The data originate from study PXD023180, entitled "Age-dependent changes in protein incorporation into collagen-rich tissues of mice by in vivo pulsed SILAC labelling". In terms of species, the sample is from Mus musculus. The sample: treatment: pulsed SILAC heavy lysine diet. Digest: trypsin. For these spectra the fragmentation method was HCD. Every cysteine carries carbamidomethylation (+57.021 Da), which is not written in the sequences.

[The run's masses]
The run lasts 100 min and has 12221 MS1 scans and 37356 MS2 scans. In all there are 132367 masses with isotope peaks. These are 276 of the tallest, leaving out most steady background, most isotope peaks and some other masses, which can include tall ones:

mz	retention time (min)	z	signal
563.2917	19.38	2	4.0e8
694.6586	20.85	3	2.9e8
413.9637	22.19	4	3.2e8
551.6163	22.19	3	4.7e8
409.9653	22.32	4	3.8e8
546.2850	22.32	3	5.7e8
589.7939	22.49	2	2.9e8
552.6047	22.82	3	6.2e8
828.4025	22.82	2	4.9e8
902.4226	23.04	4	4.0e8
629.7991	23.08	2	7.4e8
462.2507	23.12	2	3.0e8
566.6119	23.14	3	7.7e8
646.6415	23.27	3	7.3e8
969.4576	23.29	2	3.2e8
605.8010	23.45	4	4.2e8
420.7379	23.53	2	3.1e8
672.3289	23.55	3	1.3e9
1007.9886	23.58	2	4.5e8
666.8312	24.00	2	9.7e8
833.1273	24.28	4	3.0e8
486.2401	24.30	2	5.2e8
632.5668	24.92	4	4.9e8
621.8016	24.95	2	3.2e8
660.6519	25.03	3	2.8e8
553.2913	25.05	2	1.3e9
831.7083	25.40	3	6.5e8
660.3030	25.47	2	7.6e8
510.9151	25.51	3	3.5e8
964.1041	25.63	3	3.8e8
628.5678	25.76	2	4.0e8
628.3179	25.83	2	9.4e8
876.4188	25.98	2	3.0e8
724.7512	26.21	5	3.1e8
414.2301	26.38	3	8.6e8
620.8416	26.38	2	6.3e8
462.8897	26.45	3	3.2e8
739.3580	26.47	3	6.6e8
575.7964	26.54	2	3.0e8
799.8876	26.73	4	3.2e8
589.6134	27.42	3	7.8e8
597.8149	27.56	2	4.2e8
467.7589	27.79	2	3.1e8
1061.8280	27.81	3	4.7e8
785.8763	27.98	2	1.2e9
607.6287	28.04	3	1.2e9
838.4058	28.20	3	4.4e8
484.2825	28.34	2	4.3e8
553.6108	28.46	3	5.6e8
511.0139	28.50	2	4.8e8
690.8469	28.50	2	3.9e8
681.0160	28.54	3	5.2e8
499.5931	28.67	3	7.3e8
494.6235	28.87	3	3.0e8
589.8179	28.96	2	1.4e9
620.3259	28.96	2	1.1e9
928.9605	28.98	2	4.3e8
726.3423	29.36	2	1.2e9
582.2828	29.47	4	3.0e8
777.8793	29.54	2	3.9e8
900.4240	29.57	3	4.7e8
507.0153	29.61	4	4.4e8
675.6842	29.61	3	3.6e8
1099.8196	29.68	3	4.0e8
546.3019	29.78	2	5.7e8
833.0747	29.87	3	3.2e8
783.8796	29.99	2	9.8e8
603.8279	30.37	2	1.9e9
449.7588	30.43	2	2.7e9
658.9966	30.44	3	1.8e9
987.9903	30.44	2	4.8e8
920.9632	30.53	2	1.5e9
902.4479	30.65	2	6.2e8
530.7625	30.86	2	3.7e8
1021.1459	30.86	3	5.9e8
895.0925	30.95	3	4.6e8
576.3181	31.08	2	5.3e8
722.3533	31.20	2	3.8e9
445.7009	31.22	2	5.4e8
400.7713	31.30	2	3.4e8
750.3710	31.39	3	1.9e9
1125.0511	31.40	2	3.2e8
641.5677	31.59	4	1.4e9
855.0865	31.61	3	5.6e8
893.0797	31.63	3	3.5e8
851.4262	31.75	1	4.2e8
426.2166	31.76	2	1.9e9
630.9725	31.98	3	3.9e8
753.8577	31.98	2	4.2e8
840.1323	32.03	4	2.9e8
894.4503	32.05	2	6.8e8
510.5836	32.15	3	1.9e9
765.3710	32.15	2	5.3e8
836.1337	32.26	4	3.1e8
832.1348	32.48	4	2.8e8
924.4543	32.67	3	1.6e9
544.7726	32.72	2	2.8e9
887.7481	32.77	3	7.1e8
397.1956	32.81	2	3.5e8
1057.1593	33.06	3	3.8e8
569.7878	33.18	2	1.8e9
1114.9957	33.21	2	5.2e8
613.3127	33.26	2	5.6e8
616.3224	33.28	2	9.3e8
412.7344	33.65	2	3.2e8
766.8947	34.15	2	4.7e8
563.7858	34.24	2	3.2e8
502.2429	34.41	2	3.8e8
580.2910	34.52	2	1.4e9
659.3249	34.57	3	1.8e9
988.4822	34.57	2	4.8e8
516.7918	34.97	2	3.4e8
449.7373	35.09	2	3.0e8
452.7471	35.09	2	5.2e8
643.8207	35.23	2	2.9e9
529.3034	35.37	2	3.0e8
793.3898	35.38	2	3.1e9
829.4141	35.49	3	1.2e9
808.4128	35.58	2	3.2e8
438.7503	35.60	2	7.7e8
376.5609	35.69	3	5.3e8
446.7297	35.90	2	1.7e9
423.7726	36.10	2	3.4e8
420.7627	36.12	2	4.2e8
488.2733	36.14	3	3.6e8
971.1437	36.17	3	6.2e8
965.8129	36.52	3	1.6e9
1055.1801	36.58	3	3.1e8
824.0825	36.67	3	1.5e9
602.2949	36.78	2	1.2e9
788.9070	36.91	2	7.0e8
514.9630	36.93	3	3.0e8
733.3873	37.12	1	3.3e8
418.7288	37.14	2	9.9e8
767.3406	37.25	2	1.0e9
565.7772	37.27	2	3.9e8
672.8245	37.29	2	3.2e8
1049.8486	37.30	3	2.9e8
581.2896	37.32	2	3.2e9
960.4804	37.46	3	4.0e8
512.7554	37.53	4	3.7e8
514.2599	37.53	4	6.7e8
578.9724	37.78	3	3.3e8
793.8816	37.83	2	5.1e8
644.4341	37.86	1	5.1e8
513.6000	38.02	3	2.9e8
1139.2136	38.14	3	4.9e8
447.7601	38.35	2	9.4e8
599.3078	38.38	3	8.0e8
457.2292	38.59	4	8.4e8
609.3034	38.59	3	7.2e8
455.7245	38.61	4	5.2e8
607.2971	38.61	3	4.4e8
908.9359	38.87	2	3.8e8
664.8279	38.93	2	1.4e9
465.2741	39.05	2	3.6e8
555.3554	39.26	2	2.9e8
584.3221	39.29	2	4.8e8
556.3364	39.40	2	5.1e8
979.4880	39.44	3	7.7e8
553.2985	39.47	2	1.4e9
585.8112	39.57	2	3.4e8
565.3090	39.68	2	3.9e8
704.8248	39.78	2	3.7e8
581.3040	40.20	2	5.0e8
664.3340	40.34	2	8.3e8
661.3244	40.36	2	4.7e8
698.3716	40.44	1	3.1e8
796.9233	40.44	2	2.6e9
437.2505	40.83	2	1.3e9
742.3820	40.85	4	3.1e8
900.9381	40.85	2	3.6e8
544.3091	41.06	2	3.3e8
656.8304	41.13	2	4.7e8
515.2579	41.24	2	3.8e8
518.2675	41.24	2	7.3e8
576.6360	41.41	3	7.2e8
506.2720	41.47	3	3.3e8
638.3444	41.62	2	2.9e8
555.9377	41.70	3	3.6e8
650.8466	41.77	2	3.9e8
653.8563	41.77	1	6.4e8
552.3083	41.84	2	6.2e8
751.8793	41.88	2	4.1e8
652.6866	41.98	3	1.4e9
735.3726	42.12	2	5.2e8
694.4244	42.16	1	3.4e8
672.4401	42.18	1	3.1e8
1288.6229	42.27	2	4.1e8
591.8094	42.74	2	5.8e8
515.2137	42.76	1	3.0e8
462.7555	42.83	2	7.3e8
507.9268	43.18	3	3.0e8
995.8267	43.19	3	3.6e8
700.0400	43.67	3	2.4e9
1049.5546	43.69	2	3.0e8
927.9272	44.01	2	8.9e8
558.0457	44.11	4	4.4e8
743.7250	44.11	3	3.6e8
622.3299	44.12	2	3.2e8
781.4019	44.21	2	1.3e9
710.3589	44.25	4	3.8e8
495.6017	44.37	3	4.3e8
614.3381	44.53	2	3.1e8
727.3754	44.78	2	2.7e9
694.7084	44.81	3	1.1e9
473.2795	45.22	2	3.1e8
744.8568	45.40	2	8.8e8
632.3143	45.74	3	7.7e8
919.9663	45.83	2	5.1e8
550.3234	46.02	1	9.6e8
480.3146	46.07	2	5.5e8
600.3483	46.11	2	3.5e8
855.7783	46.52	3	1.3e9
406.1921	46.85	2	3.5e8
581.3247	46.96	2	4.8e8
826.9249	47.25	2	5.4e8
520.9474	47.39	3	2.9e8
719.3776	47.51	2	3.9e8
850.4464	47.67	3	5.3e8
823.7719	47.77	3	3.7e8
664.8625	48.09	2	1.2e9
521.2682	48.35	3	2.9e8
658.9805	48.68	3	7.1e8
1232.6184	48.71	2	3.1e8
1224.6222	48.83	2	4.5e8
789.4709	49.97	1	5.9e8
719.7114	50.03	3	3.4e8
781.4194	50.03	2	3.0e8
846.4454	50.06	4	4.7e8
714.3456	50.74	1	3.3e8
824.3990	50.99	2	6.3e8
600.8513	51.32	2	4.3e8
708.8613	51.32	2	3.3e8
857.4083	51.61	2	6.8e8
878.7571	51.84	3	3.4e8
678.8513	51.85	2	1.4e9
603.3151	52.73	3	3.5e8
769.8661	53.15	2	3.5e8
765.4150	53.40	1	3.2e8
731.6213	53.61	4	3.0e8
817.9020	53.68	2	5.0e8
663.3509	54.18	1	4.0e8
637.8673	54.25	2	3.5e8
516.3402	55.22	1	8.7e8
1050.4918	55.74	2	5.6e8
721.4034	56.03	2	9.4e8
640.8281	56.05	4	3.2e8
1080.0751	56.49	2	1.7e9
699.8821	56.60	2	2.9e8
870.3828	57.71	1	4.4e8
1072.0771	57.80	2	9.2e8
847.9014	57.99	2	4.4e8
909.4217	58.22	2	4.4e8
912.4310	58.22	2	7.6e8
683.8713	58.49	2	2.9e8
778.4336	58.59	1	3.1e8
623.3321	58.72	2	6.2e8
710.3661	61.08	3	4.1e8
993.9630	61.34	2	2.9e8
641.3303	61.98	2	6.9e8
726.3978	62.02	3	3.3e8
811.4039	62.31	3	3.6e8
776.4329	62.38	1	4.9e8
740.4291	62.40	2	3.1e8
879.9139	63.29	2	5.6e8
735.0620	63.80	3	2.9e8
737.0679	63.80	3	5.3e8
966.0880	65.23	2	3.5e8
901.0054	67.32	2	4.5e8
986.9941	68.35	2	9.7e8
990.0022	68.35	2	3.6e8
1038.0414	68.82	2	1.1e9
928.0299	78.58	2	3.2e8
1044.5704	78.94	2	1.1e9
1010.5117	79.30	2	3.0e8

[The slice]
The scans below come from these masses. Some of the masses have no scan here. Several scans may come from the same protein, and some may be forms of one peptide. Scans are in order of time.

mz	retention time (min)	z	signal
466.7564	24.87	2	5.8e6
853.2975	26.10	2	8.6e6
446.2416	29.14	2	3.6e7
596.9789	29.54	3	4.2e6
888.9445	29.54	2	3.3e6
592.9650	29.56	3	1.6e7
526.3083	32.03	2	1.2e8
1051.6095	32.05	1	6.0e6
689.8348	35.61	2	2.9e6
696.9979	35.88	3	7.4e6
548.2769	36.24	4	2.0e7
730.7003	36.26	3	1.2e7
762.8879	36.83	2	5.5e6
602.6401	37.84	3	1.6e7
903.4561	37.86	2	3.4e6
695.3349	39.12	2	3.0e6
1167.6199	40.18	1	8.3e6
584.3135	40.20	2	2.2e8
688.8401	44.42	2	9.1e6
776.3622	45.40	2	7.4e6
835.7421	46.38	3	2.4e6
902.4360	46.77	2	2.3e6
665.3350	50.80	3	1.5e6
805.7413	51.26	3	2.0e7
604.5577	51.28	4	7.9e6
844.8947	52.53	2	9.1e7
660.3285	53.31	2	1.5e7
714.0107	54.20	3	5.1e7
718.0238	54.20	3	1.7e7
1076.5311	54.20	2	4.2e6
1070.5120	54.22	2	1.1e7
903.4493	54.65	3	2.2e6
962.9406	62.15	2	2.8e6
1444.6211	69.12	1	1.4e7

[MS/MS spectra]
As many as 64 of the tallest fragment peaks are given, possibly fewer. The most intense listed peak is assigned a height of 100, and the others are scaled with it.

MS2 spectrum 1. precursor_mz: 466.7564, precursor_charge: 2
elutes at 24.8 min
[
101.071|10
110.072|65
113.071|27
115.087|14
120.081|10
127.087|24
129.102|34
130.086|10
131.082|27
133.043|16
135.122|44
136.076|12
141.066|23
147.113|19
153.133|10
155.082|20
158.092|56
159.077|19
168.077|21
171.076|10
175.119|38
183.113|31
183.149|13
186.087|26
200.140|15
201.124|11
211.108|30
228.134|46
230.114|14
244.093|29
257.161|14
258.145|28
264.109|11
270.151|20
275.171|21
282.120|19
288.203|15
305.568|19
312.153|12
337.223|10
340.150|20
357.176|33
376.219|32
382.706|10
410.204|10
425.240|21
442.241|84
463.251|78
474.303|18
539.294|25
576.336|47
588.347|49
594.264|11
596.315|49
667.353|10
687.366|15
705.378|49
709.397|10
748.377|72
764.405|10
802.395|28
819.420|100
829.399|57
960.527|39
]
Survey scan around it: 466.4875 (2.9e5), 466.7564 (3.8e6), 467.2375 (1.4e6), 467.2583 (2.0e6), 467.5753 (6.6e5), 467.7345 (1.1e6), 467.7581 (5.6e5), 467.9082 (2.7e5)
What each peak is:
y1 +K: 147.113
y2 +Q: 275.171
y3 +T: 376.219
y4 +S: 463.251
y5 +L: 576.336
y6 +E: 705.378
y7 +N: 819.420
b2 +IN: 228.134
b3 +E: 357.176
y1-H2O: 129.102
y1-NH3: 130.086
y2-H2O: 257.161
y2-NH3: 258.145
y6-H2O: 687.366
y7-NH3: 802.395
b2-NH3: 211.108
b3-NH3: 340.150
a2: 200.140
imm Q: 101.071
Likeliest peptide: INELSTQK [very strong]
From: Myosin-4 (Myh4, Q5SX39)

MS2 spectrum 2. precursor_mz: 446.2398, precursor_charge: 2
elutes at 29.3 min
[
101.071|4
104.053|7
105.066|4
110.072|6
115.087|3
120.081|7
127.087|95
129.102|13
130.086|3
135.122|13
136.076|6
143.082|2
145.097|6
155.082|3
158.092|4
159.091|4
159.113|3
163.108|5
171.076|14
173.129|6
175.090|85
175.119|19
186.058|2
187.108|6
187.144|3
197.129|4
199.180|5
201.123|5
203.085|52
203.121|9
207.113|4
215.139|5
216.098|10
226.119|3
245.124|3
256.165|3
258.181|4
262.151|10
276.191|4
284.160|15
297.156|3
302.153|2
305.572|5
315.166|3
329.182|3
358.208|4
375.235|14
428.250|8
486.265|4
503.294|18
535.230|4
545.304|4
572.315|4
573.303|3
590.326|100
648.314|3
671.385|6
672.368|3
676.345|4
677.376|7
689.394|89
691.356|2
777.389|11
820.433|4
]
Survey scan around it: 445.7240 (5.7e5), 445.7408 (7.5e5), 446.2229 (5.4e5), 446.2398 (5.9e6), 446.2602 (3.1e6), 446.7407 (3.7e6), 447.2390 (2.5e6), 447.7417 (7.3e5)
What each peak is:
y1 +R: 175.119
y2 +S: 262.151
y3 +L: 375.235
y4 +Q: 503.294
y5 +S: 590.326
y6 +V: 689.394
y7 +M: 820.433
b2 +AM: 203.085
b3 +V: 302.153
y1-NH3: 158.092
y2-NH3: 245.124
y3-NH3: 358.208
y4-NH3: 486.265
y5-H2O: 572.315
y5-NH3: 573.303
y6-H2O: 671.385
y6-NH3: 672.368
a2: 175.090
internal VS-CO: 159.113
internal LS-CO: 173.129
internal VS: 187.108
internal LS: 201.123
internal SQ: 216.098
internal VSQ-H2O: 297.156
internal VSQ: 315.166
internal SQL: 329.182
internal VSQL: 428.250
imm Q: 101.071
imm M: 104.053
Likeliest peptide: AMVSQLSR [very strong]
From: Myosin-4 (Myh4, Q5SX39)

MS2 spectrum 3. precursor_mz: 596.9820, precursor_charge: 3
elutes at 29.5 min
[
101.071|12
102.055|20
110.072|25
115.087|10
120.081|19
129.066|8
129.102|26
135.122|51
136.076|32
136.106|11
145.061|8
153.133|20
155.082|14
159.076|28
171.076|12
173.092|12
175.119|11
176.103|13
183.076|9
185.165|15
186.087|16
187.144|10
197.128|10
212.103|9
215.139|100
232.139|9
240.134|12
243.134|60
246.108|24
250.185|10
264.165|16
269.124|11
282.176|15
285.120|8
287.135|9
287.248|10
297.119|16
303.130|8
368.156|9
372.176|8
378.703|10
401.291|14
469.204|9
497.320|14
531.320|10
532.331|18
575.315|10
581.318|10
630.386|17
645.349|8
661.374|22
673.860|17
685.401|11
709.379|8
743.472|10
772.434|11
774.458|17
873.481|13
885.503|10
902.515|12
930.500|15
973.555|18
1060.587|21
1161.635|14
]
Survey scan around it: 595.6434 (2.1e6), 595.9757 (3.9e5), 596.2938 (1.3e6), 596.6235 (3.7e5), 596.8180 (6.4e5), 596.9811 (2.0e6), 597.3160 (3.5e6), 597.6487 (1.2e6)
What each peak is:
y1 +K(+6): 153.133
y2 +K(+6): 287.248
y3 +N: 401.291
y4 +M: 532.331
y5 +E: 661.374
y6 +I: 774.458
y7 +Q: 902.515
y8 +A: 973.555
y9 +S: 1060.587
y10 +T: 1161.635
y10++: 581.318
y12++ +GA: 645.349
y13++ +G: 673.860
y14++ +A: 709.379
b2 +LE: 243.134
b3 +E: 372.176
y1-H2O: 135.122
y1-NH3: 136.106
a2: 215.139
internal AGG: 186.087
internal SAQ-H2O: 269.124
internal SAQ: 287.135
imm Q: 101.071
imm E: 102.055
Likeliest peptide: LEEAGGATSAQIEMNK(+6)K(+6) [strong]
From: Myosin-4 (Myh4, Q5SX39) (or a close relative)

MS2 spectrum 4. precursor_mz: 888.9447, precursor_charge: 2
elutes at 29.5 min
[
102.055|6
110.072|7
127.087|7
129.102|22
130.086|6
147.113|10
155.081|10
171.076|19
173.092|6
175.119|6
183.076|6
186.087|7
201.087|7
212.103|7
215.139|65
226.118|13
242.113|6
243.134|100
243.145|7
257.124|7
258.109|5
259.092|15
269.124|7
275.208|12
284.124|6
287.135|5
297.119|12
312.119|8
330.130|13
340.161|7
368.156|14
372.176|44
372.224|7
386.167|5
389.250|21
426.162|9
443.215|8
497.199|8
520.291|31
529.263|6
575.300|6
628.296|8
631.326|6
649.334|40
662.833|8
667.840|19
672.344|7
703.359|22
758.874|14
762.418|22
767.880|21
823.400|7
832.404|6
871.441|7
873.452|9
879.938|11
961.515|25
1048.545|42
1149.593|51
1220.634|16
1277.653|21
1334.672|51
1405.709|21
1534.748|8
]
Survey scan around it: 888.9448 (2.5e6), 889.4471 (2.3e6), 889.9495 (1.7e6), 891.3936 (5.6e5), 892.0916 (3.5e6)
Compared with scan 3, the neutral mass is about 12.05 Da lighter. Shared peaks include that scan's b2 and b3. Moved by the same mass: that scan's y3 to 389.250, y4 to 520.291, y5 to 649.334, y6 to 762.418, y8 to 961.515.
What each peak is:
y1 +K: 147.113
y2 +K: 275.208
y3 +N: 389.250
y4 +M: 520.291
y5 +E: 649.334
y6 +I: 762.418
y8 +AQ: 961.515
y9 +S: 1048.545
y10 +T: 1149.593
y10++: 575.300
y11 +A: 1220.634
y12 +G: 1277.653
y13 +G: 1334.672
y13++: 667.840
y14 +A: 1405.709
y14++: 703.359
y15 +E: 1534.748
y15++: 767.880
y16++ +E: 832.404
b2 +LE: 243.134
b3 +E: 372.176
b4 +A: 443.215
b7 +GGA: 628.296
y1-H2O: 129.102
y1-NH3: 130.086
y3-NH3: 372.224
y5-H2O: 631.326
y7-NH3: 873.452
y15-H2O++: 758.874
y16-H2O++: 823.400
a2: 215.139
p-H2O++: 879.938
internal AT-H2O: 155.081
internal AT: 173.092
internal EA-H2O: 183.076
internal AGG: 186.087
internal EA: 201.087
internal NK: 243.145
internal AGGA: 257.124
internal EAG: 258.109
internal EE: 259.092
internal SAQ-H2O: 269.124
internal SAQ: 287.135
internal EEA-H2O: 312.119
internal EEA: 330.130
imm E: 102.055
Likeliest peptide: LEEAGGATSAQIEMNKK [very strong]
From: Myosin-4 (Myh4, Q5SX39) (or a close relative)

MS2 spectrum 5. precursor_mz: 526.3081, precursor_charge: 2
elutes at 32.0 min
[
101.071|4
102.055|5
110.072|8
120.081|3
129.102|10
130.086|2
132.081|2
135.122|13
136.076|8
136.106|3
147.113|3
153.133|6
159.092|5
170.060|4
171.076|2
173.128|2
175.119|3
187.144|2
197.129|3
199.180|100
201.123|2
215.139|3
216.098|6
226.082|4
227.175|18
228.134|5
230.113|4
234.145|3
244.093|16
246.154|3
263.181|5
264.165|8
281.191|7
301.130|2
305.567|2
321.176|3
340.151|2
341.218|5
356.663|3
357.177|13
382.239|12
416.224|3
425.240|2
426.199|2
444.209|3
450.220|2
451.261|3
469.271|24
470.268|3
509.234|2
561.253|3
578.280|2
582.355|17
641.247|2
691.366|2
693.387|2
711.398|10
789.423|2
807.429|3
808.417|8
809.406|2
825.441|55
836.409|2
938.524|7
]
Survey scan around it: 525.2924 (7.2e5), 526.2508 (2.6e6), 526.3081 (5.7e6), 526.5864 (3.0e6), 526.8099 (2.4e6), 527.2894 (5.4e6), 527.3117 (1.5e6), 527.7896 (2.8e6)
What each peak is:
y1 +K(+6): 153.133
y2 +Q: 281.191
y3 +T: 382.239
y4 +S: 469.271
y5 +L: 582.355
y6 +E: 711.398
y7 +N: 825.441
y8 +I: 938.524
b2 +LI: 227.175
b3 +N: 341.218
y1-H2O: 135.122
y1-NH3: 136.106
y2-H2O: 263.181
y2-NH3: 264.165
y4-H2O: 451.261
y6-H2O: 693.387
y7-H2O: 807.429
y7-NH3: 808.417
a2: 199.180
internal LS-CO: 173.128
internal LS: 201.123
internal NE-CO: 216.098
internal NE-H2O: 226.082
internal IN: 228.134
internal TQ: 230.113
internal NE: 244.093
internal INE: 357.177
internal NELS: 444.209
imm Q: 101.071
imm E: 102.055
Likeliest peptide: LINELSTQK(+6) [very strong]
From: Myosin-4 (Myh4, Q5SX39)

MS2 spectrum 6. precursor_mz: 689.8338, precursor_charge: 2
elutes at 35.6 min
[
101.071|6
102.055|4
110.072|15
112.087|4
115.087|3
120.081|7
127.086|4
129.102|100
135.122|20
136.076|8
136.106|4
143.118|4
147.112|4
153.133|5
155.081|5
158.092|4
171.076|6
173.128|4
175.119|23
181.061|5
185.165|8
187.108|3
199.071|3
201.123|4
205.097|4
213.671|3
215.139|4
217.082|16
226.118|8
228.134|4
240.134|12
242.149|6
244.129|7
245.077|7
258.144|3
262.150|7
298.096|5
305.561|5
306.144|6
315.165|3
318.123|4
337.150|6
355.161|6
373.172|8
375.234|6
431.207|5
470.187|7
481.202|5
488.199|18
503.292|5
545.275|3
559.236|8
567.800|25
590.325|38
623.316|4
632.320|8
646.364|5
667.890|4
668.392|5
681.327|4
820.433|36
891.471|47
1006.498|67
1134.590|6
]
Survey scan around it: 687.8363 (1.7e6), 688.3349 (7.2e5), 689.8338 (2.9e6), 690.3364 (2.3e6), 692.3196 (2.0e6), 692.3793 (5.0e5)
Compared with scan 2, this peptide measures about 487.19 Da heavier. The peaks in common include scan 2's y1, y2, y3, y4, y5 and y7.
What each peak is:
y1 +R: 175.119
y2 +S: 262.150
y3 +L: 375.234
y4 +Q: 503.292
y5 +S: 590.325
y7 +MV: 820.433
y8 +A: 891.471
y9 +D: 1006.498
y10 +K: 1134.590
y10++: 567.800
y11++ +E: 632.320
b2 +DE: 245.077
b3 +K: 373.172
b4 +D: 488.199
b5 +A: 559.236
y1-NH3: 158.092
y11-H2O++: 623.316
b3-H2O: 355.161
b4-H2O: 470.187
a2: 217.082
p-NH3++: 681.327
internal LS-CO: 173.128
internal VS: 187.108
internal LS: 201.123
internal EK-H2O: 240.134
internal QL: 242.149
internal KD: 244.129
internal EK: 258.144
internal KDA: 315.165
imm Q: 101.071
imm E: 102.055
imm R-NH3: 112.087
Likeliest peptide: DEKDAMVSQLSR [very strong]
From: Myosin-4 (Myh4, Q5SX39)

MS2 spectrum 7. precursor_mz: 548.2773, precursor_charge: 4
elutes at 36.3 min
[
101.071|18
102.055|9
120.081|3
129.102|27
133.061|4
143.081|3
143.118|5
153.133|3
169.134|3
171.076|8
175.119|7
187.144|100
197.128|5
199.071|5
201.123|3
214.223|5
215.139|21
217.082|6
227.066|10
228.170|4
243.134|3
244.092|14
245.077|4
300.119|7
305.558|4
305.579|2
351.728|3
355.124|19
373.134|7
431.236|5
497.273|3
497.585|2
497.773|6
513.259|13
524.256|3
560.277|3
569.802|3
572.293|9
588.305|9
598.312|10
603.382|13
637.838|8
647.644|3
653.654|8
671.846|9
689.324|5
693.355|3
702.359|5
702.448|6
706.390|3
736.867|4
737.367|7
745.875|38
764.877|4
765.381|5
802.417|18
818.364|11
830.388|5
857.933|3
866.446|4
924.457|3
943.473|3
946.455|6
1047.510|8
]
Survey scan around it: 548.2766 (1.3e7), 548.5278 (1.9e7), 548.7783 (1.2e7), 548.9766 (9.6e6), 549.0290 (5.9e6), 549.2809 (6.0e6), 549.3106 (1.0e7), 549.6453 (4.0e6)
What each peak is:
y1 +R: 175.119
y3 +QQ: 431.236
y4 +E: 560.277
y5 +E: 689.324
y6 +E: 818.364
y7 +K: 946.455
y8 +T: 1047.510
y8++: 524.256
y9++ +K: 588.305
y10++ +V: 637.838
y11++ +E: 702.359
y12++ +S: 745.875
y12+++: 497.585
y13++ +L: 802.417
y14++ +Q: 866.446
b2 +TL: 215.139
b10++: 572.293
y11-H2O++: 693.355
y12-H2O++: 736.867
y12-NH3++: 737.367
y14-NH3++: 857.933
b2-H2O: 197.128
a2: 187.144
internal SE-H2O: 199.071
internal LS: 201.123
internal SE: 217.082
internal ED-H2O: 227.066
internal VK: 228.170
internal LE: 243.134
internal DQ: 244.092
internal ED: 245.077
internal EDQ-H2O: 355.124
internal EDQ: 373.134
imm Q: 101.071
imm E: 102.055
Likeliest peptide: TLEDQLSEVKTKEEEQQR [very strong]
From: Myosin-4 (Myh4, Q5SX39)
Probable second peptide in the scan: SKQLEDELVSLQKK, 3+, precursor 548.98. Ions: y5 603.382, y6 702.448, b7 830.388, b8 943.473

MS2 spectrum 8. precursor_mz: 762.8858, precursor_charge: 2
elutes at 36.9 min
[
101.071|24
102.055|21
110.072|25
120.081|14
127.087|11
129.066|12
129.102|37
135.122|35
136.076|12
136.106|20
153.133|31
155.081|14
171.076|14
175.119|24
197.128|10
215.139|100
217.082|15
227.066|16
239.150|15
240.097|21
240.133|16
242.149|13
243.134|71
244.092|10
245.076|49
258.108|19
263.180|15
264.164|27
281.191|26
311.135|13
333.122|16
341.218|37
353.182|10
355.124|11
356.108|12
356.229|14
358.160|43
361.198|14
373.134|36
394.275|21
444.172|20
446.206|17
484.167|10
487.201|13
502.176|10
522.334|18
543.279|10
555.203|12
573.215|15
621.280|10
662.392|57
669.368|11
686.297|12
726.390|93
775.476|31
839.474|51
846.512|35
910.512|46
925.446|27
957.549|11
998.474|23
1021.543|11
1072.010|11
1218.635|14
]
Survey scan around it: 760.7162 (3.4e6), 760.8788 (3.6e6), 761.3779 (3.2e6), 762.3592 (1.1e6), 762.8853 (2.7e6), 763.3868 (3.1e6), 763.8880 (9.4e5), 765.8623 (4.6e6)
What each peak is:
y1 +K(+6): 153.133
y2 +Q: 281.191
y3 +L: 394.275
y4 +Q: 522.334
y5 +M(ox): 669.368
y6 +G: 726.390
y7 +L: 839.474
y8 +A: 910.512
b2 +IE: 243.134
b3 +D: 358.160
b4 +E: 487.201
b6 +QA: 686.297
y1-H2O: 135.122
y1-NH3: 136.106
y2-H2O: 263.180
y2-NH3: 264.164
y6-CH4SO: 662.392
y7-CH4SO: 775.476
y8-CH4SO: 846.512
y9-NH3: 1021.543
y11-CH4SO: 1218.635
a2: 215.139
internal ALG: 242.149
internal GM(ox)Q: 333.122
internal DEQ-H2O: 355.124
internal DEQ: 373.134
internal DEQA: 444.172
internal LGM(ox)Q: 446.206
internal EDEQ: 502.176
imm Q: 101.071
imm E: 102.055
Likeliest peptide: IEDEQALGM(ox)QLQK(+6) [very strong]
From: Myosin-4 (Myh4, Q5SX39) (or a close relative)

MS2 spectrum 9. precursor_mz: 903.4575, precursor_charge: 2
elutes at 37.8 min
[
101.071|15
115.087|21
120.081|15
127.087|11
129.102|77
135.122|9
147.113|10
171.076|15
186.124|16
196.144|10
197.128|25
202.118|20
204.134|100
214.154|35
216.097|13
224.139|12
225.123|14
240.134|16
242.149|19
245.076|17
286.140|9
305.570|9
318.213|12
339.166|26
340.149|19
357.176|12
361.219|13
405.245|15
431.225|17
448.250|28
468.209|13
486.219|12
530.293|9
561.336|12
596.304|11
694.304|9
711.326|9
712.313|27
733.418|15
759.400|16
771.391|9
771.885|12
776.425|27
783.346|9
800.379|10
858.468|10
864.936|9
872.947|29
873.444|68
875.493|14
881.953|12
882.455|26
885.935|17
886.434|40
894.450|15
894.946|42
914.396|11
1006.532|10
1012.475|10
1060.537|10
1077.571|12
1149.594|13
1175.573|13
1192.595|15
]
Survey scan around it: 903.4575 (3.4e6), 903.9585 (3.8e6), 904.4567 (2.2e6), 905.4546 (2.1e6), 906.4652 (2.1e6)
What each peak is:
y1 +K: 147.113
y2 +G: 204.134
y3 +R(cit): 361.219
y4 +S: 448.250
y5 +L: 561.336
y7 +SQ: 776.425
y8 +V: 875.493
y9 +M: 1006.532
y10 +A: 1077.571
y11 +D: 1192.595
b2 +QL: 242.149
b3 +D: 357.176
b4 +E: 486.219
b7 +KDA: 800.379
y1-H2O: 129.102
y2-H2O: 186.124
y4-NH3: 431.225
y7-NH3: 759.400
y8-NH3: 858.468
y10-NH3: 1060.537
y11-NH3: 1175.573
b2-H2O: 224.139
b2-NH3: 225.123
b3-H2O: 339.166
b3-NH3: 340.149
b4-H2O: 468.209
b5-H2O: 596.304
b6-H2O: 711.326
b6-NH3: 712.313
b7-NH3: 783.346
b8-NH3: 914.396
b9-H2O: 1012.475
a1: 101.071
a2: 214.154
p-H2O++: 894.450
p-NH3++: 894.946
internal SQ: 216.097
internal DE: 245.076
Likeliest peptide: QLDEKDAMVSQLSR(cit)GK [strong]
From: Myosin-4 (Myh4, Q5SX39)

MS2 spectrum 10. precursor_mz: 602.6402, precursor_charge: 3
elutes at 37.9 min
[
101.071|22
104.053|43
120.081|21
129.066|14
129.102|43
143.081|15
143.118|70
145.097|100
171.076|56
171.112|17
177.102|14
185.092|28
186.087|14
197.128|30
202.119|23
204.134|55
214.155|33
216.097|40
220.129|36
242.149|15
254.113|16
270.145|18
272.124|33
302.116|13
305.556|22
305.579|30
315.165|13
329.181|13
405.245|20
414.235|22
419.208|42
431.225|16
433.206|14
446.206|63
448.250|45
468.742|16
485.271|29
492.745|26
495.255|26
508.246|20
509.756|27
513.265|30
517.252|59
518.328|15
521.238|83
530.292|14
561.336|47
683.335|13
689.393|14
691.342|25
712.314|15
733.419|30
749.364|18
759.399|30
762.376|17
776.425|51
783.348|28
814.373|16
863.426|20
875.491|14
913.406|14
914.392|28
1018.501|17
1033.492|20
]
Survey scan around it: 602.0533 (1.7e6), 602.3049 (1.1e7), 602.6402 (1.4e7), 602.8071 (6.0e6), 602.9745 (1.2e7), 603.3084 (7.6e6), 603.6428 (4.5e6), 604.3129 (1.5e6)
What each peak is:
y2 +GK: 204.134
y4 +SR(cit): 448.250
y5 +L: 561.336
y6 +Q: 689.393
y7 +S: 776.425
y8 +V: 875.491
b2 +QL: 242.149
y1-H2O: 129.102
y4-NH3: 431.225
y7-NH3: 759.399
y9-NH3++: 495.255
b6-NH3: 712.314
b7-NH3: 783.348
b8-H2O: 913.406
b8-NH3: 914.392
a1: 101.071
a2: 214.155
a3: 329.181
internal KDA: 315.165
internal KDAM: 446.206
imm M: 104.053
Likeliest peptide: QLDEKDAMVSQLSR(cit)GK [weak]
From: Myosin-4 (Myh4, Q5SX39), if the peptide is right

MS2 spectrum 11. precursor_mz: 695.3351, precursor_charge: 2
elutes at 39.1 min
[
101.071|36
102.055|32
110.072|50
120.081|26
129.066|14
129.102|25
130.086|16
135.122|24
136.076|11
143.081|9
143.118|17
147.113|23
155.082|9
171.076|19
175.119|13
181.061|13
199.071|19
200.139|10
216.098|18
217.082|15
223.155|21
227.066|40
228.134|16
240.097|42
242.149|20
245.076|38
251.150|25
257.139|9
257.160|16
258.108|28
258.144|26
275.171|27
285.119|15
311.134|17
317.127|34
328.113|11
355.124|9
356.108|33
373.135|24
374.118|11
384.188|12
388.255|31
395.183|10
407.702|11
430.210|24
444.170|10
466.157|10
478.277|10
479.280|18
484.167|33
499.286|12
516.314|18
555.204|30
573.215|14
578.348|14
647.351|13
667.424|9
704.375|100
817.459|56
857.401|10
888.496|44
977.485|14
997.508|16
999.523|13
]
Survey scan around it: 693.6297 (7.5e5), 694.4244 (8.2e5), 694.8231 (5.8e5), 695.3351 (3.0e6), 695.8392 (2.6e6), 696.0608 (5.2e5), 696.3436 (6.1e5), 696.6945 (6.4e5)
What each peak is:
y1 +K: 147.113
y2 +Q: 275.171
y3 +L: 388.255
y4 +Q: 516.314
y5 +M: 647.351
y6 +G: 704.375
y7 +L: 817.459
y8 +A: 888.496
b2 +ED: 245.076
b3 +E: 374.118
b5 +QA: 573.215
y1-H2O: 129.102
y1-NH3: 130.086
y2-H2O: 257.160
y2-NH3: 258.144
y4-NH3: 499.286
y9-NH3: 999.523
b2-H2O: 227.066
b3-H2O: 356.108
b4-H2O: 484.167
b5-H2O: 555.204
a1: 102.055
a2: 217.082
internal EQ-H2O: 240.097
internal QL: 242.149
internal EQ: 258.108
internal GMQ: 317.127
internal DEQ-H2O: 355.124
internal DEQ: 373.135
internal LGMQ: 430.210
internal DEQA: 444.170
imm Q: 101.071
Likeliest peptide: EDEQALGMQLQK [very strong]
From: Myosin-4 (Myh4, Q5SX39) (or a close relative)

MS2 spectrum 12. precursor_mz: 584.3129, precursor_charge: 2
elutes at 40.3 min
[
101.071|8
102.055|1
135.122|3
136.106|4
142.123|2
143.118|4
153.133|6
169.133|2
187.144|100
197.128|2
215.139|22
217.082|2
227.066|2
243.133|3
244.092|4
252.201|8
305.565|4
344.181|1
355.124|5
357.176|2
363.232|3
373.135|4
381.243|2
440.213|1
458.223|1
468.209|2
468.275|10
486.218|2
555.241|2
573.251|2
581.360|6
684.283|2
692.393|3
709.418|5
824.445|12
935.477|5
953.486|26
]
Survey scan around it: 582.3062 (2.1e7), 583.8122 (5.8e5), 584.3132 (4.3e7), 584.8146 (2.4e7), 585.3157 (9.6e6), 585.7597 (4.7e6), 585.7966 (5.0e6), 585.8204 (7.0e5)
What each peak is:
y1 +K(+6): 153.133
y2 +V: 252.201
y3 +E: 381.243
y4 +S: 468.275
y5 +L: 581.360
y6 +Q: 709.418
y7 +D: 824.445
y8 +E: 953.486
b2 +TL: 215.139
b3 +E: 344.181
y1-H2O: 135.122
y1-NH3: 136.106
y3-H2O: 363.232
y6-NH3: 692.393
y8-H2O: 935.477
b2-H2O: 197.128
a2: 187.144
internal SE: 217.082
internal LE: 243.133
internal DQ: 244.092
internal EDQ-H2O: 355.124
internal DQL: 357.176
internal EDQ: 373.135
internal QLSE: 458.223
internal LEDQ: 486.218
imm Q: 101.071
imm E: 102.055
Likeliest peptide: TLEDQLSEVK(+6) [very strong]
From: Myosin-4 (Myh4, Q5SX39)

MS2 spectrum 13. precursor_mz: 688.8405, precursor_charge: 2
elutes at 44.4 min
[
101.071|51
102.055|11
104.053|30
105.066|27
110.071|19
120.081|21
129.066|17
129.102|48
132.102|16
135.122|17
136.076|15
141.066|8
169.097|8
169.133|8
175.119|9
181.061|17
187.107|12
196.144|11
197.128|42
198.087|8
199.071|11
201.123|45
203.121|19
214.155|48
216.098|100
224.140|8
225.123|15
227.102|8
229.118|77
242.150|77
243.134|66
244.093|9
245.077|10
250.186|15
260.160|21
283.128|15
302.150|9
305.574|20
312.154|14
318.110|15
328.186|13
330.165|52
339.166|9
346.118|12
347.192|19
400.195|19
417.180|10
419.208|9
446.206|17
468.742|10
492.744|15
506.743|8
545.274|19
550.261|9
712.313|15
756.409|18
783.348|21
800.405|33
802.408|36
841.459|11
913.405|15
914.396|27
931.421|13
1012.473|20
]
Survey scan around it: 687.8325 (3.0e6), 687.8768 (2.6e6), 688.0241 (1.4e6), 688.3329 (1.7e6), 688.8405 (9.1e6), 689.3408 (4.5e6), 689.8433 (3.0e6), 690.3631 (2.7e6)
Relative to scan 9, this peptide measures about 429.23 Da lighter. Recurring here: that scan's b2. Shifted by that mass: that scan's y5 to 132.102 (y1 here), y7 to 347.192 (y3 here).
What each peak is:
y1 +L: 132.102
y2 +Q: 260.160
y3 +S: 347.192
b2 +QL: 242.150
b8: 931.421
y2-NH3: 243.134
y3-NH3: 330.165
b2-H2O: 224.140
b2-NH3: 225.123
b3-H2O: 339.166
b6-NH3: 712.313
b7-NH3: 783.348
b8-H2O: 913.405
b8-NH3: 914.396
b9-H2O: 1012.473
b9-H2O++: 506.743
b10-H2O++: 550.261
a1: 101.071
a2: 214.155
internal DAM: 318.110
internal DAMV: 417.180
internal KDAM: 446.206
imm E: 102.055
imm M: 104.053
Likeliest peptide: QLDEKDAMVSQL [strong]
From: Myosin-4 (Myh4, Q5SX39)

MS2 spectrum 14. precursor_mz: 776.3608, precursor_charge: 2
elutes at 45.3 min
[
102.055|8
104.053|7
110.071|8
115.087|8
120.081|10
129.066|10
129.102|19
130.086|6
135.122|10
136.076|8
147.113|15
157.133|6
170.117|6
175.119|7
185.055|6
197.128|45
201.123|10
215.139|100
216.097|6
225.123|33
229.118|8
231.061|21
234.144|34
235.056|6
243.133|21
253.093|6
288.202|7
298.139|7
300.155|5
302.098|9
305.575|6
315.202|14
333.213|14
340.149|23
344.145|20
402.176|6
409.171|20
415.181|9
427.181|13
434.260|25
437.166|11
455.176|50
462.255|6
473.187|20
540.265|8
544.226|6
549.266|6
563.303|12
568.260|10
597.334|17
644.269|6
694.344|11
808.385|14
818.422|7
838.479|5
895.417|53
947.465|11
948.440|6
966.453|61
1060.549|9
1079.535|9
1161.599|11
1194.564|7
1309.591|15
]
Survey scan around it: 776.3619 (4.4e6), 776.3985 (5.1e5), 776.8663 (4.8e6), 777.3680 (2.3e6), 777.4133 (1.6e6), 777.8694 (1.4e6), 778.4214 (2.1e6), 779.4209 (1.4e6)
What each peak is:
y1 +K: 147.113
y2 +S: 234.144
y3 +V: 333.213
y4 +T: 434.260
y5 +E: 563.303
y6 +M: 694.344
y7 +N: 808.385
y8 +S: 895.417
y9 +A: 966.453
y10 +L: 1079.535
y11 +D: 1194.564
y12 +D: 1309.591
b2 +EI: 243.133
b4 +DD: 473.187
y1-H2O: 129.102
y1-NH3: 130.086
y3-H2O: 315.202
y9-H2O: 948.440
b2-H2O: 225.123
b3-H2O: 340.149
b4-H2O: 455.176
b5-H2O: 568.260
a1: 102.055
a2: 215.139
internal TV: 201.123
internal ID: 229.118
internal DD: 231.061
internal DLA: 300.155
internal IDD: 344.145
internal DDLA: 415.181
imm M: 104.053
Likeliest peptide: EIDDLASNMETVSK [very strong]
From: Myosin-4 (Myh4, Q5SX39)

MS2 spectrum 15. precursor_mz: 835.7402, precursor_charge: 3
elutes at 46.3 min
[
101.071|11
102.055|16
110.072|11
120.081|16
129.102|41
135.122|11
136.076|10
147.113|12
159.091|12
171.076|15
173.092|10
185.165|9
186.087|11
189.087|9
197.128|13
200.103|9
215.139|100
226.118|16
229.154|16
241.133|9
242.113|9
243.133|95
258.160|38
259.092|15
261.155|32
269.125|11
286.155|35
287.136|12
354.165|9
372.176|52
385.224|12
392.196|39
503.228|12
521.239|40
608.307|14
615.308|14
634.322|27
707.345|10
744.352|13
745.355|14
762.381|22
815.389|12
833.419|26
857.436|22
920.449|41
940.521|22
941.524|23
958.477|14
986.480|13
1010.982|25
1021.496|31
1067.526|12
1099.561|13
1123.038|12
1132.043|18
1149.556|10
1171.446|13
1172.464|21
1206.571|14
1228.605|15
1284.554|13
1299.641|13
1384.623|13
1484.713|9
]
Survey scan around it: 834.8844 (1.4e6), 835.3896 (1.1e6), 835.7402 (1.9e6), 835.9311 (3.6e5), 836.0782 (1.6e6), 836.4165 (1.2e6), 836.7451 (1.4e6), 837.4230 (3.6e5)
What each peak is:
y1 +K: 147.113
y2 +N: 261.155
y3 +M: 392.196
y4 +E: 521.239
y5 +I: 634.322
y6 +Q: 762.381
y7 +A: 833.419
y8 +S: 920.449
y9 +T: 1021.496
y11 +GA: 1149.556
y12 +G: 1206.571
y19++: 1010.982
y20++ +I: 1067.526
y21++ +E: 1132.043
b2 +LE: 243.133
b3 +E: 372.176
b7: 857.436
b9 +LE: 1099.561
b10 +E: 1228.605
b11 +A: 1299.641
b13++ +GG: 707.345
b14 +A: 1484.713
b21++: 1123.038
y1-H2O: 129.102
y4-H2O: 503.228
y6-NH3: 745.355
b3-H2O: 354.165
a2: 215.139
internal TS-H2O: 171.076
internal AT: 173.092
internal AGG: 186.087
internal TS: 189.087
internal AQ: 200.103
internal EE: 259.092
internal SAQ-H2O: 269.125
internal SAQ: 287.136
imm Q: 101.071
imm E: 102.055
Likeliest peptide: LEEISERLEEAGGATSAQIEMNK [very strong]
From: Myosin-4 (Myh4, Q5SX39) (or a close relative)

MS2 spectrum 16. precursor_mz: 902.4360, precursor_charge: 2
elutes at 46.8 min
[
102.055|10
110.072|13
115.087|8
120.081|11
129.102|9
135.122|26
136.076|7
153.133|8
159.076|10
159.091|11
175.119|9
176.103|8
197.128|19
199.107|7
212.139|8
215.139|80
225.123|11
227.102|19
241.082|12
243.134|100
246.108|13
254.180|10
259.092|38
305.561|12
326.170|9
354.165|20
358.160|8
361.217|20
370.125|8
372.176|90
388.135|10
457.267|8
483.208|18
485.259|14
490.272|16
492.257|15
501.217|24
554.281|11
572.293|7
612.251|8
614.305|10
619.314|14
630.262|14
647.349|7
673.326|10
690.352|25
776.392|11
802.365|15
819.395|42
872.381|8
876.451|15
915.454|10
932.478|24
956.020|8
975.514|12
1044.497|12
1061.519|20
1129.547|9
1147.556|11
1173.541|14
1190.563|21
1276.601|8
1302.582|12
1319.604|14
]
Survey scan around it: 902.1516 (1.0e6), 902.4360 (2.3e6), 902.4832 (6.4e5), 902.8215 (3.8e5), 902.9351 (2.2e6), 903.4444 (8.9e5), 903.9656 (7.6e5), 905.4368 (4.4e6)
What each peak is:
y1 +R(cit): 176.103
y4 +RAS: 490.272
y5 +E: 619.314
y6 +A: 690.352
y7 +E: 819.395
y8 +I: 932.478
y9 +E: 1061.519
y10 +E: 1190.563
y11 +E: 1319.604
b2 +IE: 243.134
b3 +E: 372.176
b4 +L: 485.259
b5 +E: 614.305
b7 +EE: 872.381
y1-NH3: 159.076
y2-NH3: 246.108
y6-NH3: 673.326
y7-NH3: 802.365
y8-NH3: 915.454
y9-NH3: 1044.497
y10-NH3: 1173.541
y11-NH3: 1302.582
b2-H2O: 225.123
b3-H2O: 354.165
a2: 215.139
a4: 457.267
internal EE-H2O: 241.082
internal EE: 259.092
internal EEE-H2O: 370.125
internal EEE: 388.135
internal EELE: 501.217
imm E: 102.055
Likeliest peptide: IEELEEEIEAERASR(cit) [strong]; alternatively IEELEEEIEAER(cit)ASR [very weak]
Positional isomers that this scan does not fully resolve.
From: Myosin-4 (Myh4, Q5SX39) (or a close relative)

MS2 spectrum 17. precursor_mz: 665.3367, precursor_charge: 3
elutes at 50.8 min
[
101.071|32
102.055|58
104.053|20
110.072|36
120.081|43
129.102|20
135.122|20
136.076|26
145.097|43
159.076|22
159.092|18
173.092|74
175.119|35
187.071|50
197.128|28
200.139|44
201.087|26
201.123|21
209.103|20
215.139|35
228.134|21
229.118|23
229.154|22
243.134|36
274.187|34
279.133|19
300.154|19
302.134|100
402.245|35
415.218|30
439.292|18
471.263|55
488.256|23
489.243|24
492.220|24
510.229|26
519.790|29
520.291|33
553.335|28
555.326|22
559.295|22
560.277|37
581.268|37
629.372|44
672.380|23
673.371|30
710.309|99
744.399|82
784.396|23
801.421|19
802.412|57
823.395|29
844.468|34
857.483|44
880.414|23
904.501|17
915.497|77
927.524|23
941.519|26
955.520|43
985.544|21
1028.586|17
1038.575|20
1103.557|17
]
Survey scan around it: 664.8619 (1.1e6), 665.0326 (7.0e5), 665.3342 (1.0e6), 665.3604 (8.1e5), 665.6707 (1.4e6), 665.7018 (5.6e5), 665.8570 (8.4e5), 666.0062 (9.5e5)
What each peak is:
y2 +RV: 274.187
y3 +Q: 402.245
y5 +NL: 629.372
y6 +D: 744.399
y7 +I: 857.483
y8 +Q: 985.544
b2 +HA: 209.103
b5 +DSV: 510.229
b6 +A: 581.268
b7 +E: 710.309
b8 +L: 823.395
b9 +G: 880.414
b5-H2O: 492.220
internal VAE: 300.154
internal DSV: 302.134
imm Q: 101.071
imm E: 102.055
imm H: 110.072
Likeliest peptide: HADSVAELGEQIDNLQRV [very strong]
From: Myosin-4 (Myh4, Q5SX39) (or a close relative)

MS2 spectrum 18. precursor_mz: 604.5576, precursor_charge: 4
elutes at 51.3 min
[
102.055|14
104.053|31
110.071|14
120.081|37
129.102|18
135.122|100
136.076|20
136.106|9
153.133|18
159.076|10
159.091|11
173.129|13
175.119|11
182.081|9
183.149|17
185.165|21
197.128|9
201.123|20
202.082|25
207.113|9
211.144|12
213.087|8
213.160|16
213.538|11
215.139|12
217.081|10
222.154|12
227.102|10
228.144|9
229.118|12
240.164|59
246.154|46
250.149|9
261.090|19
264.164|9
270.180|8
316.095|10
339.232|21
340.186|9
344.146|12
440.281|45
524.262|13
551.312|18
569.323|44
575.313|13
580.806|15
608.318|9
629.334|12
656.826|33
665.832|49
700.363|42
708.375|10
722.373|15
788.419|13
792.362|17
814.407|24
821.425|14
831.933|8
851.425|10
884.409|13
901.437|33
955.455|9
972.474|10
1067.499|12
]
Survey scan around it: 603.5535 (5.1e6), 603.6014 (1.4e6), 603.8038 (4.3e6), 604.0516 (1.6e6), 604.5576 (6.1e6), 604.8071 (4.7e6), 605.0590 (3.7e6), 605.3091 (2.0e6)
What each peak is:
y1 +K(+6): 153.133
y2 +S: 240.164
y3 +V: 339.232
y4 +T: 440.281
y5 +E: 569.323
y6 +M: 700.363
y7 +N: 814.407
y8 +S: 901.437
y9 +A: 972.474
b2 +EK(+6): 264.164
b10++: 608.318
b11++ +D: 665.832
b12++ +L: 722.373
y1-H2O: 135.122
y1-NH3: 136.106
y2-H2O: 222.154
y5-H2O: 551.312
y8-NH3: 884.409
y9-NH3: 955.455
b2-H2O: 246.154
b5-H2O: 575.313
b11-H2O++: 656.826
a1: 102.055
internal AS: 159.076
internal TV-CO: 173.129
internal TV: 201.123
internal SN: 202.082
internal SE: 217.081
internal ID: 229.118
internal ME: 261.090
internal IDD: 344.146
imm M: 104.053
Likeliest peptide: EK(+6)SELK(+6)MEIDDLASNMETVSK(+6) [very strong]
From: Myosin-4 (Myh4, Q5SX39)

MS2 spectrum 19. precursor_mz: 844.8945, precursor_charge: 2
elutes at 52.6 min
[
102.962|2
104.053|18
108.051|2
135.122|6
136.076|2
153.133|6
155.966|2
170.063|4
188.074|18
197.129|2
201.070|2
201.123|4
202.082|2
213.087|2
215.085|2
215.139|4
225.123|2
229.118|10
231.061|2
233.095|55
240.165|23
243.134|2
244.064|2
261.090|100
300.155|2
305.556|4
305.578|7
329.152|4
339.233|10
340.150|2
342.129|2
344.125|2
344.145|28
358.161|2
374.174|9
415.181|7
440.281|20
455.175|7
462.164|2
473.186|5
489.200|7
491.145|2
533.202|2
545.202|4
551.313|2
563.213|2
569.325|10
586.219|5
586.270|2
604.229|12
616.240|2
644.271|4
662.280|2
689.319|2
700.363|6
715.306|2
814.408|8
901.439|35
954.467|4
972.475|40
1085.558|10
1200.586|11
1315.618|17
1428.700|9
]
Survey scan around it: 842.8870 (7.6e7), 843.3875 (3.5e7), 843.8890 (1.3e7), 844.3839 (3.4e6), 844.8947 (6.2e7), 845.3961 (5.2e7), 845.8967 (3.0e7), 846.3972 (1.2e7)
Compared with scan 18, this peptide measures about 726.43 Da lighter. Shared peaks include that scan's y2, y3, y4, y5, y6, y7, y8 and y9.
What each peak is:
y1 +K(+6): 153.133
y2 +S: 240.165
y3 +V: 339.233
y4 +T: 440.281
y5 +E: 569.325
y6 +M: 700.363
y7 +N: 814.408
y8 +S: 901.439
y9 +A: 972.475
y10 +L: 1085.558
y11 +D: 1200.586
y12 +D: 1315.618
y13 +I: 1428.700
b2 +ME: 261.090
b3 +I: 374.174
b4 +D: 489.200
b5 +D: 604.229
y1-H2O: 135.122
y5-H2O: 551.313
y9-H2O: 954.467
b5-H2O: 586.219
a2: 233.095
internal TV: 201.123
internal SN: 202.082
internal EI-CO: 215.139
internal EI-H2O: 225.123
internal ID: 229.118
internal DD: 231.061
internal EI: 243.134
internal DLA: 300.155
internal EID-H2O: 340.150
internal IDD: 344.145
internal EID: 358.161
internal DDLA: 415.181
internal SNME: 462.164
internal EIDD: 473.186
imm M: 104.053
Likeliest peptide: MEIDDLASNMETVSK(+6) [very strong]
From: Myosin-4 (Myh4, Q5SX39)

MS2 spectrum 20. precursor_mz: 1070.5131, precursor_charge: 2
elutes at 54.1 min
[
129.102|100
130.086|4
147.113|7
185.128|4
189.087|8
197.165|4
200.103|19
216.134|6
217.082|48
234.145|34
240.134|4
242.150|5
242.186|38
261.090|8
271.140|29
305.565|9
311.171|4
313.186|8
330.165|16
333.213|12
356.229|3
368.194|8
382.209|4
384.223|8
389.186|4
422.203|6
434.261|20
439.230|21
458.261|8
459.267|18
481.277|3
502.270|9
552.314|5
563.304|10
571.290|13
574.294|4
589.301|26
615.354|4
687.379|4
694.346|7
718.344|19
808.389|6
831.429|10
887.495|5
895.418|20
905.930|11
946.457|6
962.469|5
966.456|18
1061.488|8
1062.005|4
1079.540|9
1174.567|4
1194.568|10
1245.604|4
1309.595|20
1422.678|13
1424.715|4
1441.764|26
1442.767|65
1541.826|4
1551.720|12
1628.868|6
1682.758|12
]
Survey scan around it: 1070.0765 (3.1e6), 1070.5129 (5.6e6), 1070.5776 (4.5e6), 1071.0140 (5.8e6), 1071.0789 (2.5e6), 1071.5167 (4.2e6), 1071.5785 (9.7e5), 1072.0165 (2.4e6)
Against scan 14, the neutral mass is about 588.30 Da heavier. Shared peaks include that scan's y5, y6, y7, y8, y9, y10, y11 and y12. Moved by the same mass: scan 14's b2 to 831.429 (b7 here), b4 to 1061.488 (b9 here).
What each peak is:
y1 +K: 147.113
y2 +S: 234.145
y3 +V: 333.213
y4 +T: 434.261
y5 +E: 563.304
y6 +M: 694.346
y7 +N: 808.389
y8 +S: 895.418
y9 +A: 966.456
y10 +L: 1079.540
y11 +D: 1194.568
y12 +D: 1309.595
y13 +I: 1422.678
y14 +E: 1551.720
y15 +M: 1682.758
y16++ +K: 905.930
y17++ +L: 962.469
b2 +SE: 217.082
b3 +L: 330.165
b4 +K: 458.261
b5 +M: 589.301
b6 +E: 718.344
b7 +I: 831.429
b8 +D: 946.457
b9 +D: 1061.488
b10 +L: 1174.567
b11 +A: 1245.604
y1-H2O: 129.102
y1-NH3: 130.086
y2-H2O: 216.134
b5-H2O: 571.290
a2: 189.087
p-NH3++: 1062.005
internal LA: 185.128
internal LK: 242.186
internal ME: 261.090
internal KME: 389.186
internal ELKM: 502.270
Likeliest peptide: SELKMEIDDLASNMETVSK [very strong]
From: Myosin-4 (Myh4, Q5SX39)

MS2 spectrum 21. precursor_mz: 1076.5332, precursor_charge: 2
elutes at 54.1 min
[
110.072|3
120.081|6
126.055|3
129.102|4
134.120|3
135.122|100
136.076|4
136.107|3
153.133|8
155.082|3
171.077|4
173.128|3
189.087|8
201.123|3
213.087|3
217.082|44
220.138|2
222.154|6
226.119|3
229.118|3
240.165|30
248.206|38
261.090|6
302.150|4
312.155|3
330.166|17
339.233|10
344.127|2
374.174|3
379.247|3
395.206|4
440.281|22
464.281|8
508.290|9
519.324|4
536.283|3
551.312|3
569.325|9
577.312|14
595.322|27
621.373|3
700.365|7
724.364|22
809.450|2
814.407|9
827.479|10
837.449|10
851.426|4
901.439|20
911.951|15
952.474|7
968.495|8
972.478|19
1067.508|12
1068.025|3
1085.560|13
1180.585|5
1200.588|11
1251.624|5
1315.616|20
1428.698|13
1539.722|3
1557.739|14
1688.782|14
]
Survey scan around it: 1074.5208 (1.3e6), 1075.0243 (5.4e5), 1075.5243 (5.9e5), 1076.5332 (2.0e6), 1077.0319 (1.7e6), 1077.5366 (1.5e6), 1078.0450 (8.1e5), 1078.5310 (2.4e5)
Against scan 20, the neutral mass is about 12.04 Da heavier. Recurring here: scan 20's b2 and b3. Moved by the same mass, divided by the ion's charge: that scan's y16++ to 911.951, y17++ to 968.495.
What each peak is:
y1 +K(+6): 153.133
y2 +S: 240.165
y3 +V: 339.233
y4 +T: 440.281
y5 +E: 569.325
y6 +M: 700.365
y7 +N: 814.407
y8 +S: 901.439
y9 +A: 972.478
y10 +L: 1085.560
y11 +D: 1200.588
y12 +D: 1315.616
y13 +I: 1428.698
y14 +E: 1557.739
y15 +M: 1688.782
y16++ +K(+6): 911.951
y17++ +L: 968.495
b2 +SE: 217.082
b3 +L: 330.166
b4 +K(+6): 464.281
b5 +M: 595.322
b6 +E: 724.364
b7 +I: 837.449
b8 +D: 952.474
b9 +D: 1067.508
b10 +L: 1180.585
b11 +A: 1251.624
y1-H2O: 135.122
y1-NH3: 136.107
y2-H2O: 222.154
y5-H2O: 551.312
y14-H2O: 1539.722
b3-H2O: 312.155
b5-H2O: 577.312
a2: 189.087
a7: 809.450
p-NH3++: 1068.025
internal TV-CO: 173.128
internal TV: 201.123
internal ID: 229.118
internal LK(+6): 248.206
internal ME: 261.090
internal MEI: 374.174
internal LK(+6)M: 379.247
internal K(+6)ME: 395.206
internal ELK(+6)M: 508.290
Likeliest peptide: SELK(+6)MEIDDLASNMETVSK(+6) [very strong]
From: Myosin-4 (Myh4, Q5SX39)

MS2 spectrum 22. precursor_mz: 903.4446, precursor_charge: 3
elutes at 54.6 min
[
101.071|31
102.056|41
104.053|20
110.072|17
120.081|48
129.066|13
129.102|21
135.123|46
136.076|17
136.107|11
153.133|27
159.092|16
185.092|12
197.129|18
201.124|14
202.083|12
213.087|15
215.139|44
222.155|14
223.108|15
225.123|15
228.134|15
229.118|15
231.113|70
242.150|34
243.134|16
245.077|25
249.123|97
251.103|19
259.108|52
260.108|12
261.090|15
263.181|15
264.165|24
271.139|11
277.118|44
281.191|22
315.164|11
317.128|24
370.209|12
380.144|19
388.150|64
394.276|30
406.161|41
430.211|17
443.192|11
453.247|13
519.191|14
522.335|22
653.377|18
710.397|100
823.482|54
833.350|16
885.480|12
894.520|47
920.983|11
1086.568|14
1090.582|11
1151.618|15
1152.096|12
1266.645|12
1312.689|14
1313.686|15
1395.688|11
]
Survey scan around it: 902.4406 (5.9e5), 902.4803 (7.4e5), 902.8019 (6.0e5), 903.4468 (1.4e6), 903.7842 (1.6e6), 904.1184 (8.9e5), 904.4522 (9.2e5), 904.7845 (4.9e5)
Against scan 8, this peptide measures about 1183.55 Da heavier. The peaks in common include that scan's y1, y2, y3 and y4.
What each peak is:
y1 +K(+6): 153.133
y2 +Q: 281.191
y3 +L: 394.276
y4 +Q: 522.335
y5 +M: 653.377
y6 +G: 710.397
y7 +L: 823.482
y8 +A: 894.520
y10 +EQ: 1151.618
y11 +D: 1266.645
y12 +E: 1395.688
y19++: 1086.568
y20++ +M: 1152.096
b2 +EF: 277.118
b3 +E: 406.161
y1-H2O: 135.123
y1-NH3: 136.107
y2-H2O: 263.181
y2-NH3: 264.165
y16-NH3++: 920.983
b2-H2O: 259.108
b3-H2O: 388.150
b4-H2O: 519.191
b7-H2O: 833.350
a1: 102.056
a2: 249.123
internal SN: 202.083
internal IE-CO: 215.139
internal SK(+6): 222.155
internal IE-H2O: 225.123
internal NL: 228.134
internal LQ: 242.150
internal IE: 243.134
internal ED: 245.077
internal MQ: 260.108
internal EM: 261.090
internal SNL: 315.164
internal GMQ: 317.128
internal QLQ: 370.209
internal LGMQ: 430.211
imm Q: 101.071
imm M: 104.053
imm F: 120.081
Likeliest peptide: EFEMSNLQSK(+6)IEDEQALGMQLQK(+6) [very strong]
From: Myosin-4 (Myh4, Q5SX39) (or a close relative)

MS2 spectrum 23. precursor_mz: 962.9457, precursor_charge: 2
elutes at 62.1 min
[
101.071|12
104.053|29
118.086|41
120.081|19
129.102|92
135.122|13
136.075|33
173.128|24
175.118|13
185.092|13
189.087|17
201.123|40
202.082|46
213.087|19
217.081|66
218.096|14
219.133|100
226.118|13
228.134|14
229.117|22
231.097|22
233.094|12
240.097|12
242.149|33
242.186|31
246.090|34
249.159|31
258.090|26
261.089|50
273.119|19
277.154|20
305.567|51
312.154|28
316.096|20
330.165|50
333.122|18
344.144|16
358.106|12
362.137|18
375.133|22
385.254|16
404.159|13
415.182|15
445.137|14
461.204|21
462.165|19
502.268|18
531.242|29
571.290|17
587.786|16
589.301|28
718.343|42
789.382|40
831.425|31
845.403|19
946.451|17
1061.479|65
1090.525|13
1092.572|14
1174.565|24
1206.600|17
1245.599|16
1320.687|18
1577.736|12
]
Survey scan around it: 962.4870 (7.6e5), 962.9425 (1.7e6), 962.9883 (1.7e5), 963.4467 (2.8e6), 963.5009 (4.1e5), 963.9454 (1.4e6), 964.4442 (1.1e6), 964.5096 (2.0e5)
Against scan 20, the neutral mass is about 215.13 Da lighter. The peaks in common include scan 20's b3, b5, b6, b7, b8, b9, b10 and b11.
What each peak is:
y1 +V: 118.086
y2 +T: 219.133
b2 +SE: 217.081
b3 +L: 330.165
b5 +KM: 589.301
b6 +E: 718.343
b7 +I: 831.425
b8 +D: 946.451
b9 +D: 1061.479
b9++: 531.242
b10 +L: 1174.565
b10++: 587.786
b11 +A: 1245.599
y2-H2O: 201.123
y4-H2O: 461.204
b3-H2O: 312.154
b5-H2O: 571.290
a2: 189.087
internal SN: 202.082
internal ET-H2O: 213.087
internal NM-CO: 218.096
internal ID: 229.117
internal ET: 231.097
internal ME-CO: 233.094
internal LK: 242.186
internal NM: 246.090
internal ME: 261.089
internal ASN: 273.119
internal SNM: 333.122
internal IDD: 344.144
internal MET: 362.137
internal NME: 375.133
internal ASNM: 404.159
internal DDLA: 415.182
internal SNME: 462.165
internal ELKM: 502.268
imm M: 104.053
Likeliest peptide: SELKMEIDDLASNMETV [very strong]
From: Myosin-4 (Myh4, Q5SX39)

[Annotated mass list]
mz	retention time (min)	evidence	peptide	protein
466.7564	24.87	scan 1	INELSTQK	Myh4
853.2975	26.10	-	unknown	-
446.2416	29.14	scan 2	AMVSQLSR	Myh4
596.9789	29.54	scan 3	LEEAGGATSAQIEMNK(+6)K(+6)	Myh4 (or a close relative)
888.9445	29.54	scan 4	LEEAGGATSAQIEMNKK	Myh4 (or a close relative)
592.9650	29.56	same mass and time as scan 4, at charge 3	LEEAGGATSAQIEMNKK	Myh4 (or a close relative)
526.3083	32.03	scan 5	LINELSTQK(+6)	Myh4
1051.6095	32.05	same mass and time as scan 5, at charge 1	LINELSTQK(+6)	Myh4
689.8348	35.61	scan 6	DEKDAMVSQLSR	Myh4
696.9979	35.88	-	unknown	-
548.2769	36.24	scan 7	TLEDQLSEVKTKEEEQQR	Myh4
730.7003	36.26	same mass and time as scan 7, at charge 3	TLEDQLSEVKTKEEEQQR	Myh4
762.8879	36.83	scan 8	IEDEQALGM(ox)QLQK(+6)	Myh4 (or a close relative)
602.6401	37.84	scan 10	QLDEKDAMVSQLSR(cit)GK (only a guess)	Myh4, if the peptide is right
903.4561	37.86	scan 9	QLDEKDAMVSQLSR(cit)GK	Myh4
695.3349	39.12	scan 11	EDEQALGMQLQK	Myh4 (or a close relative)
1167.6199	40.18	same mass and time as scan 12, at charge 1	TLEDQLSEVK(+6)	Myh4
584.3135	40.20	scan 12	TLEDQLSEVK(+6)	Myh4
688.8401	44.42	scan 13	QLDEKDAMVSQL	Myh4
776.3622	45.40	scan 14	EIDDLASNMETVSK	Myh4
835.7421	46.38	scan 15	LEEISERLEEAGGATSAQIEMNK	Myh4 (or a close relative)
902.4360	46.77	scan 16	IEELEEEIEAERASR(cit) (site uncertain)	Myh4 (or a close relative)
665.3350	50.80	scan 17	HADSVAELGEQIDNLQRV	Myh4 (or a close relative)
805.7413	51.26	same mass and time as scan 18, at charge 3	EK(+6)SELK(+6)MEIDDLASNMETVSK(+6)	Myh4
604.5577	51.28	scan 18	EK(+6)SELK(+6)MEIDDLASNMETVSK(+6)	Myh4
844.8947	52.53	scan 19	MEIDDLASNMETVSK(+6)	Myh4
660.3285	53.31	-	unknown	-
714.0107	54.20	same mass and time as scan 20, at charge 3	SELKMEIDDLASNMETVSK	Myh4
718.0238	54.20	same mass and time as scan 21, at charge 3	SELK(+6)MEIDDLASNMETVSK(+6)	Myh4
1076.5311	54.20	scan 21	SELK(+6)MEIDDLASNMETVSK(+6)	Myh4
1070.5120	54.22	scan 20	SELKMEIDDLASNMETVSK	Myh4
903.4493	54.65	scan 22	EFEMSNLQSK(+6)IEDEQALGMQLQK(+6)	Myh4 (or a close relative)
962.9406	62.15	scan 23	SELKMEIDDLASNMETV	Myh4
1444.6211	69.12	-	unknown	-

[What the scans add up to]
- Scans 1, 2, 3, 4, 5, 6, 7, 8, 9, 11, 12, 13, 14, 15, 16, 17, 18, 19, 20, 21, 22 and 23: 20 peptides of Myosin-4 (Myh4, Q5SX39). These scans cover residues 1088-1110, 1119-1133, 1147-1170, 1200-1217, 1224-1244, 1255-1281 and 1294-1309 of its 1939 residues. 7 of the peptides could also come from a close relative. Scan 10 may belong here too.